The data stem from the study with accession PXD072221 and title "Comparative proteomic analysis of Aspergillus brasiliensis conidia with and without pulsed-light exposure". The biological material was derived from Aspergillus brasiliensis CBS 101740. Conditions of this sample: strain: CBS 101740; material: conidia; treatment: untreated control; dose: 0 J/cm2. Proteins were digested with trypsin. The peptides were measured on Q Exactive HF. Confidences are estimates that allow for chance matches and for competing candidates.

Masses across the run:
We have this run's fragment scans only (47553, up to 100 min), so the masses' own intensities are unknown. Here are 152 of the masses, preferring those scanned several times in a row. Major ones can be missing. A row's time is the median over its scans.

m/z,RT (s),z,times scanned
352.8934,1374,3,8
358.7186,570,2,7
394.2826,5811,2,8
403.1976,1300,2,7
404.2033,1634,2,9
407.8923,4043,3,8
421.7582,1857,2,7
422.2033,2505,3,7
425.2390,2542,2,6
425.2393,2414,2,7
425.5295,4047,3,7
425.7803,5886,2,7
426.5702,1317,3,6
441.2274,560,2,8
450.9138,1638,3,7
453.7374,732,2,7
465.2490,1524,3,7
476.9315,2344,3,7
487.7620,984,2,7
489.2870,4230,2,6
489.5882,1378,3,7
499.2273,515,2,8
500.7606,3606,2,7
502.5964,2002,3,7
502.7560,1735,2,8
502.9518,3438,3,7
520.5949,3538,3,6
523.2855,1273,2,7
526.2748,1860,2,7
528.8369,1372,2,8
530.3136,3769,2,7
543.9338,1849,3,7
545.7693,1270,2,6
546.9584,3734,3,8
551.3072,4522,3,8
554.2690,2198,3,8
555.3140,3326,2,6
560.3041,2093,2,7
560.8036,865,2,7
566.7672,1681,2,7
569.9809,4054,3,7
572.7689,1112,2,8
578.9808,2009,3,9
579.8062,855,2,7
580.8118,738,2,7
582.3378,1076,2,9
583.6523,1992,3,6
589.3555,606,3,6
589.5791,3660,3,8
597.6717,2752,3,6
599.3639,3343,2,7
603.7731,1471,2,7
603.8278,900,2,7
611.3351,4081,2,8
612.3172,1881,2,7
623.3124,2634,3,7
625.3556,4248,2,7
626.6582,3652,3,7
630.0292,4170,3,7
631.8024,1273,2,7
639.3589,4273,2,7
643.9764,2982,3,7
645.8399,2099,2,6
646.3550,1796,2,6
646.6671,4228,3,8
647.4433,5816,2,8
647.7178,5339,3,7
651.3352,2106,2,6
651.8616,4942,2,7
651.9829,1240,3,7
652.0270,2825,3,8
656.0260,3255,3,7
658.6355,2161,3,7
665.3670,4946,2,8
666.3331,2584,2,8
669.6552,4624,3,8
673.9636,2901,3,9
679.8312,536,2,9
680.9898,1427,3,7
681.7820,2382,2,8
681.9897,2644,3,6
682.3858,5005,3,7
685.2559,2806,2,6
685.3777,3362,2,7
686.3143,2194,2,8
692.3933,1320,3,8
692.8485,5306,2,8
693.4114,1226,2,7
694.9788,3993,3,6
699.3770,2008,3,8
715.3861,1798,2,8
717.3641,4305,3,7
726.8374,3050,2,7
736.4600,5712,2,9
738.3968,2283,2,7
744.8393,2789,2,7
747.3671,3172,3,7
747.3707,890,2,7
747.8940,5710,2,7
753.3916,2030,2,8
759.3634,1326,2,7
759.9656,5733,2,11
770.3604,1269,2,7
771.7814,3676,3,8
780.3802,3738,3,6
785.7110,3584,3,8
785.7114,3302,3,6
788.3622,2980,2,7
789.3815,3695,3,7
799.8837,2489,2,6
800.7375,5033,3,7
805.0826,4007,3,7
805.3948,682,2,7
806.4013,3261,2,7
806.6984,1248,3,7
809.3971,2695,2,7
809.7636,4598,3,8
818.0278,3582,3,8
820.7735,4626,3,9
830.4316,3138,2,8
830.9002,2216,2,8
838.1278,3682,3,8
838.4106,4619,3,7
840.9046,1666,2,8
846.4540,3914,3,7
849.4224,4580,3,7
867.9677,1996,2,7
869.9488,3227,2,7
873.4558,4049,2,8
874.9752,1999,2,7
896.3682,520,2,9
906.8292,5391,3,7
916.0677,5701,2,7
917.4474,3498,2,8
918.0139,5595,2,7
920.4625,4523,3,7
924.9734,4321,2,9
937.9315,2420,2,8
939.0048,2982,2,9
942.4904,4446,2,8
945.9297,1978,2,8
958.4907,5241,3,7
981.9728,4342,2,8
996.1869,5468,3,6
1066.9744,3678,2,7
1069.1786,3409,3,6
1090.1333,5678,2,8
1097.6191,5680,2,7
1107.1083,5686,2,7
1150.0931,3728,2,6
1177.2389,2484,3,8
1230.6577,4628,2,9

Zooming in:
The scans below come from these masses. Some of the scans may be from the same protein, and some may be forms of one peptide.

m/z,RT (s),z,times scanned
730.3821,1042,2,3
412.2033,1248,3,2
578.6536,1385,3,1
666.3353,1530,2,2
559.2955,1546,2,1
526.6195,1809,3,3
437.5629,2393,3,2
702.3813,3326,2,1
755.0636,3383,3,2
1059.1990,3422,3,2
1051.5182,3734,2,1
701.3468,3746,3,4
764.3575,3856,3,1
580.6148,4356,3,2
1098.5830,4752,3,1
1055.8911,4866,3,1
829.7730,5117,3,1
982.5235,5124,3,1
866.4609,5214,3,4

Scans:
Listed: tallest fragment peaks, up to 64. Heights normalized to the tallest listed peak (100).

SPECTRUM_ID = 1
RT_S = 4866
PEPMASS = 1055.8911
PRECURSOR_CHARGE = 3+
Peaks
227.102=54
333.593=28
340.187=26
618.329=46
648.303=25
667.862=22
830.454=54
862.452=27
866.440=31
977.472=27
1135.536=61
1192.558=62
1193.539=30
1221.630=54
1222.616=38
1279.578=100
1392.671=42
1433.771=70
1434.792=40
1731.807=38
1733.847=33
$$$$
Ranked matches:
1. LSEAVLEKIHDVVPELLSGSADLTGSNNTR isolated at M+1 (90%)
Peak annotations: 227.102 [PE internal], 340.187 [PEL internal], 618.329 [b11^2], 648.303 [y6], 667.862 [b12^2], 830.454 [b15^2], 862.452 [y8], 866.440 [y17^2], 977.472 [y9], 1135.536 [y11], 1192.558 [y12], 1279.578 [y13], 1392.671 [y14]

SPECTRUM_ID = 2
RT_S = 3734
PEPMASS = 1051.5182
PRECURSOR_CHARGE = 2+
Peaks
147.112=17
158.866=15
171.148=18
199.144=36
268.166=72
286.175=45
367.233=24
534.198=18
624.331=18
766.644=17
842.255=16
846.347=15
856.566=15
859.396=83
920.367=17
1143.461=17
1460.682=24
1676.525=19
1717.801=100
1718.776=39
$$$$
Ranked matches:
1. VVSVPC(cam)FEVFDAQDKAYK (90%)
Peak annotations: 147.112 [y1], 171.148 [a2], 199.144 [b2], 268.166 [b3-H2O], 286.175 [b3], 367.233 [b4-H2O], 534.198 [PC(cam)FE internal], 624.331 [y5], 859.396 [y14^2], 1460.682 [y12], 1717.801 [y14]

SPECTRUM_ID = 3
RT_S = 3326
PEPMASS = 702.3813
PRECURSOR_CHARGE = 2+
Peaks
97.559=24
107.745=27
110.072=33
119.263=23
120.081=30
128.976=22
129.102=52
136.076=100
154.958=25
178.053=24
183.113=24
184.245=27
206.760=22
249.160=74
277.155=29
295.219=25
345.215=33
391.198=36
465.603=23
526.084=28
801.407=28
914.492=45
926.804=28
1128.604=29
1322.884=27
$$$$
Ranked matches:
1. YINVINLDNPTK (90%)
Peak annotations: 129.102 [y1-H2O], 136.076 [imm Y], 249.160 [a2], 277.155 [b2], 345.215 [y3], 391.198 [b3], 801.407 [y7], 914.492 [y8]

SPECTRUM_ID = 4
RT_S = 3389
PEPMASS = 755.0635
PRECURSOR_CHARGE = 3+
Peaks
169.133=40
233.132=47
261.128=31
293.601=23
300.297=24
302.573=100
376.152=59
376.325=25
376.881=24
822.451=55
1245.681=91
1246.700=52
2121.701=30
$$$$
Ranked matches:
1. M(ox)LDLAANATTPVQVAAHDAPIK (60%)
2. other (40%)
Peak annotations: 233.132 [a2], 261.128 [b2], 376.152 [b3], 822.451 [y8], 1245.681 [y12]

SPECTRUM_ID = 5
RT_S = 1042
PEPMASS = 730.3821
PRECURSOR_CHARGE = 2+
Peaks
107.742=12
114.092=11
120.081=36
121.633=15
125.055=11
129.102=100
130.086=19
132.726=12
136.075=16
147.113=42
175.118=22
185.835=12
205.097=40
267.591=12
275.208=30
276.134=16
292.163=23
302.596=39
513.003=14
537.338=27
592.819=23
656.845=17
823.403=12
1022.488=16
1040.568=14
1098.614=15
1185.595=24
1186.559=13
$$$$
Ranked matches:
1. FGASGPYKDVYKK (99%)
Peak annotations: 120.081 [imm F], 129.102 [y1-H2O], 130.086 [y1-NH3], 136.075 [imm Y], 147.113 [y1], 205.097 [b2], 275.208 [y2], 276.134 [b3], 292.163 [YK internal], 537.338 [y4], 592.819 [y10^2], 656.845 [y12^2], 1022.488 [b10], 1040.568 [y8]

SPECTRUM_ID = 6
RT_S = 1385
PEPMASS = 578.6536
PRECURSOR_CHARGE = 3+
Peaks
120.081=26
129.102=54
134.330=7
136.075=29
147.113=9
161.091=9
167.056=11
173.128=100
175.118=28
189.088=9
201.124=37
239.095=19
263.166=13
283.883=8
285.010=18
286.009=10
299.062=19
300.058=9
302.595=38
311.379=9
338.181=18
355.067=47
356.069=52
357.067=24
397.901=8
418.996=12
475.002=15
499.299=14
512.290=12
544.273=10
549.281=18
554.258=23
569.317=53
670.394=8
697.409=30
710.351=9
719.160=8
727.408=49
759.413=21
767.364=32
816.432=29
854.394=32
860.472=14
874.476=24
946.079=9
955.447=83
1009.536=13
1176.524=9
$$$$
Ranked matches:
1. RAVATIDFYKGHTVR (99%)
Peak annotations: 120.081 [imm F], 136.075 [imm Y], 175.118 [y1], 338.181 [HTV internal], 499.299 [b5], 512.290 [y4], 554.258 [DFYK internal], 569.317 [y5], 697.409 [y6], 727.408 [b7], 860.472 [y7], 874.476 [b8]

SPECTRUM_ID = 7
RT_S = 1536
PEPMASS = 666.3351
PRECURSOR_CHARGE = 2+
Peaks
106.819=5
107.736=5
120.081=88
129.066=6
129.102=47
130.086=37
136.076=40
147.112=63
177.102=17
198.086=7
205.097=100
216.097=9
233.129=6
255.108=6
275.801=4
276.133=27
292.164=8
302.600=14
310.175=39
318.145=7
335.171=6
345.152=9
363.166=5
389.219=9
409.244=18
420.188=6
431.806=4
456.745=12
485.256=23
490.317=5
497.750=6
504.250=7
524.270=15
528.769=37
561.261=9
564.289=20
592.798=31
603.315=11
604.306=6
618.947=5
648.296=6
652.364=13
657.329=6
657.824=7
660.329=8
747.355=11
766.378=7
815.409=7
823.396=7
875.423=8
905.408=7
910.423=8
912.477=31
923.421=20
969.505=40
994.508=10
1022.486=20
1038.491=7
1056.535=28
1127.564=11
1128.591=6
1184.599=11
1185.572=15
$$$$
Against scan 5, this peptide measures about 128.09 Da lighter. Recurring here: scan 5's b2, b3, b10 and y1. Shifted by that mass, divided by the ion's charge: that scan's y4 to 409.244 (y3 here), y8 to 912.477 (y7 here), y10^2 to 528.769 (y9^2 here), y12^2 to 592.798 (y11^2 here).
Ranked matches:
1. FGASGPYKDVYK (99%)
Peak annotations: 120.081 [imm F], 129.066 [GA internal], 129.102 [y1-H2O], 130.086 [y1-NH3], 136.076 [imm Y], 147.112 [y1], 177.102 [a2], 198.086 [GAS-H2O internal], 205.097 [b2], 216.097 [GAS internal], 276.133 [b3], 292.164 [y2-H2O], 310.175 [y2], 318.145 [GPY internal], 335.171 [a4], 345.152 [b4-H2O], 363.166 [b4], 389.219 [PYK internal], 409.244 [y3], 420.188 [b5], 456.745 [y7^2], 485.256 [y8^2], 524.270 [y4], 528.769 [y9^2], 564.289 [y10^2], 592.798 [y11^2], 603.315 [PYKDV internal], 652.364 [y5], 657.329 [precursor-H2O^2], 657.824 [precursor-NH3^2], 766.378 [PYKDVY internal], 905.408 [b9-H2O], 912.477 [y7], 923.421 [b9], 969.505 [y8], 1022.486 [b10], 1056.535 [y9], 1127.564 [y10], 1184.599 [y11]

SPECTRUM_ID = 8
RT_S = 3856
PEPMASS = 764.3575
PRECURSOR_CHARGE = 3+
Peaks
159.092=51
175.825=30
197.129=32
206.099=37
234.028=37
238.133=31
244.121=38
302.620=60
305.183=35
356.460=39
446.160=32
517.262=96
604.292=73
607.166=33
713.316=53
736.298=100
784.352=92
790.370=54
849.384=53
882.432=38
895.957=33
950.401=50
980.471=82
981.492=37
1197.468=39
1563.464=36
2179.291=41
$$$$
Ranked matches:
1. ALFDHEAPVLSC(cam)C(cam)WSPDGTK isolated at M+1 (90%)
Peak annotations: 159.092 [imm W], 197.129 [PV internal], 305.183 [y3], 517.262 [y5], 604.292 [y6], 713.316 [b6], 784.352 [b7], 790.370 [y7], 950.401 [y8], 980.471 [b9], 1197.468 [y10]

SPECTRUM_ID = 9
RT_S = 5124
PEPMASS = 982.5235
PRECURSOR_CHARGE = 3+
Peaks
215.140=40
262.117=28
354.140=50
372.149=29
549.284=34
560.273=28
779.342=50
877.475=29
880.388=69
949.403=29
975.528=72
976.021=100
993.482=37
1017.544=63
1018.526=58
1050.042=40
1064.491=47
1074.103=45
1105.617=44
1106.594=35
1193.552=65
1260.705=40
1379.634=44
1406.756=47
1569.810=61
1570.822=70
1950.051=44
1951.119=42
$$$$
Ranked matches:
1. AYKLQVLPDN(deam)IPVLSVEALTTMGWER isolated at M+1 (30%)
2. AYKLQ(deam)VLPDNIPVLSVEALTTMGWER isolated at M+1 (15%)
3. AYKLQVLPDNIPVLSVEALTTMGWER isolated at M+2 (15%)
4. other (40%)
Peak annotations (best match): 779.342 [y6], 880.388 [y7], 993.482 [y8], 1193.552 [y10]

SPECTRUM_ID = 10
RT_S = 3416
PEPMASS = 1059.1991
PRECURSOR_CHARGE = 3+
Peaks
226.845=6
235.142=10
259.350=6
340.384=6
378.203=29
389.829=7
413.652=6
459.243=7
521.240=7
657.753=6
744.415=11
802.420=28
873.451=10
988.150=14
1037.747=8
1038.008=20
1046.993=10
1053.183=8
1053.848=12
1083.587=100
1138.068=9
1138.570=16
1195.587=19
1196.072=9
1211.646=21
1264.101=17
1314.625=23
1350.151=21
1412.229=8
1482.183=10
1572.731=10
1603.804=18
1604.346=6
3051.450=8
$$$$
Ranked matches:
1. TIYVATHDSIGLGEDGPTHQPIETLAHFR (90%)
Peak annotations: 378.203 [b3], 459.243 [y3], 744.415 [y6], 802.420 [y14^2], 873.451 [y7], 1038.008 [y19^2], 1046.993 [b20^2], 1053.183 [precursor-H2O^3], 1083.587 [y9], 1138.068 [y21^2], 1138.570 [y21^2+i], 1195.587 [y22^2], 1211.646 [y10], 1264.101 [y23^2], 1314.625 [y24^2], 1350.151 [y25^2], 1572.731 [b15], 1603.804 [y14]

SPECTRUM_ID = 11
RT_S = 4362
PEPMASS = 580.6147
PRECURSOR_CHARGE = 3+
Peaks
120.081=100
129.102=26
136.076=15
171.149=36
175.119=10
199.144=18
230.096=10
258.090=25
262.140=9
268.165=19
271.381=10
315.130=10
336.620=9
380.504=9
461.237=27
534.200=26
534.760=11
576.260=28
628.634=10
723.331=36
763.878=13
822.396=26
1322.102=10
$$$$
Ranked matches:
1. VVSVPC(cam)FEVFDAQDK (90%)
Peak annotations: 120.081 [imm F], 129.102 [y1-H2O], 171.149 [a2], 199.144 [b2], 230.096 [PC(cam)-CO internal], 258.090 [PC(cam) internal], 262.140 [y2], 268.165 [b3-H2O], 315.130 [DAQ internal], 461.237 [y4], 534.200 [PC(cam)FE internal], 576.260 [y5], 723.331 [y6], 822.396 [y7]

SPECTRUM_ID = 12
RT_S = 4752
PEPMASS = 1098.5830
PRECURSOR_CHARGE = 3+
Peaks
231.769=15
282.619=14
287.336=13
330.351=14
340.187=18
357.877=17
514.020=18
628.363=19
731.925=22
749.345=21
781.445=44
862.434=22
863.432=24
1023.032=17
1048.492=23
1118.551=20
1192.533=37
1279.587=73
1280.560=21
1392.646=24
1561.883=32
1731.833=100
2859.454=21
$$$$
Ranked matches:
1. KLSEAVLEKIHDVVPELLSGSADLTGSNNTR isolated at M+1 (90%)
Peak annotations: 340.187 [PEL internal], 628.363 [b6], 749.345 [y7], 781.445 [b14^2], 862.434 [y8], 863.432 [y8+i], 1048.492 [y10], 1192.533 [y12], 1279.587 [y13], 1392.646 [y14], 1561.883 [b14], 1731.833 [y17]

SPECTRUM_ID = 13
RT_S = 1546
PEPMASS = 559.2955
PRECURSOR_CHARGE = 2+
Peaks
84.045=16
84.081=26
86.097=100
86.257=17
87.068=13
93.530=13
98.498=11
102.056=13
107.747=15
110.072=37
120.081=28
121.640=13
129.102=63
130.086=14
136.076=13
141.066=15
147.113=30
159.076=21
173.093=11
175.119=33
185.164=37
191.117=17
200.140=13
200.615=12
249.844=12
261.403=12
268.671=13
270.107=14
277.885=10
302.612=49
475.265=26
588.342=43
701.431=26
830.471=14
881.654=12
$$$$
Ranked matches:
1. ASEEILQTAR (99%)
Peak annotations: 84.045 [imm E-H2O], 86.097 [imm L/I], 102.056 [imm E], 141.066 [b2-H2O], 159.076 [b2], 175.119 [y1], 270.107 [b3-H2O], 475.265 [y4], 588.342 [y5], 701.431 [y6], 830.471 [y7]

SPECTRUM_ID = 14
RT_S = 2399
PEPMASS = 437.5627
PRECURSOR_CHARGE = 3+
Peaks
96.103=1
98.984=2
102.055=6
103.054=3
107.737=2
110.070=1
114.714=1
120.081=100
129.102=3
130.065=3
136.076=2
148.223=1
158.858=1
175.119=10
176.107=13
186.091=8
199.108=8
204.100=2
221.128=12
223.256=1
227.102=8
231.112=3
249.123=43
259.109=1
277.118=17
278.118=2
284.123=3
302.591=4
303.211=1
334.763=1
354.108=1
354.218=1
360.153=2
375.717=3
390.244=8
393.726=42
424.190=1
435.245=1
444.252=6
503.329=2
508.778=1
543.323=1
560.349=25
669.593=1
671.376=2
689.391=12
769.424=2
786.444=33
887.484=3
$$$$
Ranked matches:
1. FEFTPEGISKR (99%)
Peak annotations: 102.055 [imm E], 120.081 [imm F], 175.119 [y1], 199.108 [TP internal], 227.102 [PE internal], 249.123 [a2], 259.109 [b2-H2O], 277.118 [b2], 284.123 [PEG internal], 303.211 [y2], 390.244 [y3], 393.726 [y7^2], 424.190 [b3], 435.245 [y8-H2O^2], 444.252 [y8^2], 503.329 [y4], 508.778 [y9-H2O^2], 543.323 [y5-NH3], 560.349 [y5], 671.376 [y6-H2O], 689.391 [y6], 769.424 [y7-NH3], 786.444 [y7], 887.484 [y8]

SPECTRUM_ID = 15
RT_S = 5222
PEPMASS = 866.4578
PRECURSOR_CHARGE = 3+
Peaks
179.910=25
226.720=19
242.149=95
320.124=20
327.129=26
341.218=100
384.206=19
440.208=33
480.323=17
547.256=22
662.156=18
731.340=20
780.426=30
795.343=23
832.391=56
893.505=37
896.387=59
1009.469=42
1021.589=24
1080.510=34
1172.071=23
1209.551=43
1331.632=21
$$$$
Ranked matches:
1. LQVLPDNIPVLSVEALTTM(ox)GWER (90%)
Peak annotations: 242.149 [b2], 327.129 [PDN internal], 341.218 [b3], 547.256 [y4], 731.340 [y6-CH4SO], 780.426 [b7], 795.343 [y6], 832.391 [y7-CH4SO], 893.505 [b8], 896.387 [y7], 1009.469 [y8], 1080.510 [y9], 1209.551 [y10]

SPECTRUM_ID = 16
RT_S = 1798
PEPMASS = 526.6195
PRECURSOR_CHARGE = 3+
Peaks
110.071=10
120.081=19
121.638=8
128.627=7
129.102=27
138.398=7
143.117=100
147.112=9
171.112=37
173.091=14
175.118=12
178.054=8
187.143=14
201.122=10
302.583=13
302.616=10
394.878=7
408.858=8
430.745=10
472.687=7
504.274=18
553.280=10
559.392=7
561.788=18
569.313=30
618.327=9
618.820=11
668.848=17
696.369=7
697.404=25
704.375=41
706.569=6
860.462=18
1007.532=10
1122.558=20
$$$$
Relative to scan 6, this peptide measures about 156.10 Da lighter. Recurring here: scan 6's y1, y5, y6 and y7.
Ranked matches:
1. AVATIDFYKGHTVR (99%)
Peak annotations: 110.071 [imm H], 120.081 [imm F], 143.117 [a2], 171.112 [b2], 173.091 [AT internal], 175.118 [y1], 201.122 [TV internal], 430.745 [y7^2], 504.274 [y8^2], 553.280 [y9-NH3^2], 561.788 [y9^2], 569.313 [y5], 618.327 [y10^2], 668.848 [y11^2], 697.404 [y6], 704.375 [y12^2], 860.462 [y7], 1007.532 [y8], 1122.558 [y9]

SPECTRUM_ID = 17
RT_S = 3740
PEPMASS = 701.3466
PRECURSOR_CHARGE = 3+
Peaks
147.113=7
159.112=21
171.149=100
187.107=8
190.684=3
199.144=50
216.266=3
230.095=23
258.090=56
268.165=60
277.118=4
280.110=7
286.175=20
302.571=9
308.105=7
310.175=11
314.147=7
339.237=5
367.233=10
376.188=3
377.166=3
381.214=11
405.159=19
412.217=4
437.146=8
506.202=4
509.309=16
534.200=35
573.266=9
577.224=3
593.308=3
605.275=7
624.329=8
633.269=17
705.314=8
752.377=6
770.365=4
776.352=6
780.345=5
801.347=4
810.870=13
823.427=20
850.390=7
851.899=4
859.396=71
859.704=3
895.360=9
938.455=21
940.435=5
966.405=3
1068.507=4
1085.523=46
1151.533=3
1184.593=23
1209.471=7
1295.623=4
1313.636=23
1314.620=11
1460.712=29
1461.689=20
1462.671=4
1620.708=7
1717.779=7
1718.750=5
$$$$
The same neutral mass as scan 2, in a different charge state and at about the same time. Shared peaks include that scan's b2, b3, y1, y5, y12, y14 and y14^2.
Ranked matches:
1. VVSVPC(cam)FEVFDAQDKAYK (99%)
Peak annotations: 147.113 [y1], 159.112 [VS-CO internal], 171.149 [a2], 187.107 [VS internal], 199.144 [b2], 230.095 [PC(cam)-CO internal], 258.090 [PC(cam) internal], 268.165 [b3-H2O], 277.118 [FE internal], 280.110 [C(cam)F-CO internal], 286.175 [b3], 308.105 [C(cam)F internal], 310.175 [y2], 367.233 [b4-H2O], 376.188 [FEV internal], 381.214 [y3], 405.159 [PC(cam)F internal], 412.217 [y7^2], 437.146 [C(cam)FE internal], 509.309 [y4], 534.200 [PC(cam)FE internal], 624.329 [y5], 633.269 [PC(cam)FEV internal], 810.870 [y13^2], 823.427 [y7], 850.390 [y14-H2O^2], 859.396 [y14^2], 938.455 [y8], 1068.507 [y9-NH3], 1085.523 [y9], 1184.593 [y10], 1295.623 [y11-H2O], 1313.636 [y11], 1460.712 [y12], 1717.779 [y14]

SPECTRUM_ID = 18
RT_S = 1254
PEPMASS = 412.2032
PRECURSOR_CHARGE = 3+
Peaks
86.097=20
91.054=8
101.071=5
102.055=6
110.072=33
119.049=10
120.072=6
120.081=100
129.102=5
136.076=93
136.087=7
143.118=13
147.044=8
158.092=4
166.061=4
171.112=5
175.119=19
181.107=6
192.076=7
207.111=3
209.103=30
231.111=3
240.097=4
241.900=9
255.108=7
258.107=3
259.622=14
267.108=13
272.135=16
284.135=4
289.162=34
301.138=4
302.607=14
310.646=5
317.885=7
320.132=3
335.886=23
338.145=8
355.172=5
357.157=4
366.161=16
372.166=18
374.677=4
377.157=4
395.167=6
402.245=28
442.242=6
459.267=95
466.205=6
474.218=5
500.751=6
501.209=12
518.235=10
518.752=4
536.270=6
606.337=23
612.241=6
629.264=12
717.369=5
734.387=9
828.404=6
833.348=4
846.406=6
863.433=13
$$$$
Ranked matches:
1. YAHEQFGLNR (99%)
Peak annotations: 86.097 [imm L/I], 101.071 [imm Q], 102.055 [imm E], 110.072 [imm H], 120.081 [imm F], 136.076 [imm Y], 143.118 [GL-CO internal], 158.092 [y1-NH3], 171.112 [GL internal], 175.119 [y1], 181.107 [AH-CO internal], 207.111 [a2], 209.103 [AH internal], 240.097 [EQ-H2O internal], 258.107 [EQ internal], 267.108 [HE internal], 272.135 [y2-NH3], 289.162 [y2], 320.132 [AHE-H2O internal], 338.145 [AHE internal], 372.166 [b3], 377.157 [HEQ-H2O internal], 395.167 [HEQ internal], 402.245 [y3], 442.242 [y4-NH3], 459.267 [y4], 466.205 [AHEQ internal], 500.751 [y8^2], 501.209 [b4], 536.270 [y9^2], 606.337 [y5], 612.241 [b5-NH3], 629.264 [b5], 717.369 [y6-NH3], 734.387 [y6], 846.406 [y7-NH3], 863.433 [y7]

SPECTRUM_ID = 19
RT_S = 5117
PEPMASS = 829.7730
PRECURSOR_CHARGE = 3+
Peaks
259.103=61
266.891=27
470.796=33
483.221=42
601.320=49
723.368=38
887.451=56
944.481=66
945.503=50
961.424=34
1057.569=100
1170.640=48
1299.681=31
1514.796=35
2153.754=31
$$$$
Ranked matches:
1. SGNAGLVLMQDTQLIETLAHFAR isolated at M+2 (90%)
Peak annotations: 259.103 [b3], 483.221 [b6-NH3], 601.320 [y5], 887.451 [y15^2], 944.481 [y8], 1057.569 [y9], 1514.796 [y13]

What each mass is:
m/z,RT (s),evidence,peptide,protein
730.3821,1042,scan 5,FGASGPYKDVYKK,Transketolase (A0A1L9UPI5)
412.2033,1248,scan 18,YAHEQFGLNR,Transketolase (A0A1L9UPI5)
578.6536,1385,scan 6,RAVATIDFYKGHTVR,Transketolase (A0A1L9UPI5)
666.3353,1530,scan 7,FGASGPYKDVYK,Transketolase (A0A1L9UPI5)
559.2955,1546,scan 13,ASEEILQTAR,Isochorismatase-like domain-containing protein (A0A1L9UHC8)
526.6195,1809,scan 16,AVATIDFYKGHTVR,Transketolase (A0A1L9UPI5)
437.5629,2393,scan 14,FEFTPEGISKR,Transketolase (A0A1L9UPI5)
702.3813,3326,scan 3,YINVINLDNPTK,WD40 repeat protein poxJ (A0A1L9UQT5)
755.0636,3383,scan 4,M(ox)LDLAANATTPVQVAAHDAPIK (uncertain),"WD40 repeat protein poxJ (A0A1L9UQT5), if the peptide is right"
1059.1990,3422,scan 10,TIYVATHDSIGLGEDGPTHQPIETLAHFR,Transketolase (A0A1L9UPI5)
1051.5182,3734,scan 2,VVSVPC(cam)FEVFDAQDKAYK,Transketolase (A0A1L9UPI5)
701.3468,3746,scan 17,VVSVPC(cam)FEVFDAQDKAYK,Transketolase (A0A1L9UPI5)
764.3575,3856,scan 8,ALFDHEAPVLSC(cam)C(cam)WSPDGTK isolated at M+1,WD40 repeat protein poxJ (A0A1L9UQT5)
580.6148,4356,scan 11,VVSVPC(cam)FEVFDAQDK,Transketolase (A0A1L9UPI5)
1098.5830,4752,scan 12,KLSEAVLEKIHDVVPELLSGSADLTGSNNTR isolated at M+1,Transketolase (A0A1L9UPI5)
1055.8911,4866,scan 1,LSEAVLEKIHDVVPELLSGSADLTGSNNTR isolated at M+1,Transketolase (A0A1L9UPI5)
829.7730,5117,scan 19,SGNAGLVLMQDTQLIETLAHFAR isolated at M+2,Catalase core domain-containing protein (A0A1L9UPC6)
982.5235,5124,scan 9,AYKLQVLPDN(deam)IPVLSVEALTTMGWER isolated at M+1 (only a guess),"Transketolase (A0A1L9UPI5), if the peptide is right"
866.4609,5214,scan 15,LQVLPDNIPVLSVEALTTM(ox)GWER,Transketolase (A0A1L9UPI5)

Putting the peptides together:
- Scans 1, 2, 5, 6, 7, 10, 11, 12, 14, 15, 16, 17 and 18: 12 peptides of Transketolase (ASPBRDRAFT_194499, A0A1L9UPI5). These scans cover residues 360-390, 462-490 and 585-673 of its 684 residues. Scan 9 may belong here too.
- Scans 3 and 8: 2 peptides of WD40 repeat protein poxJ (ASPBRDRAFT_121699, A0A1L9UQT5). These scans cover residues 73-92 and 187-198 of its 361 residues. Scan 4 may belong here too.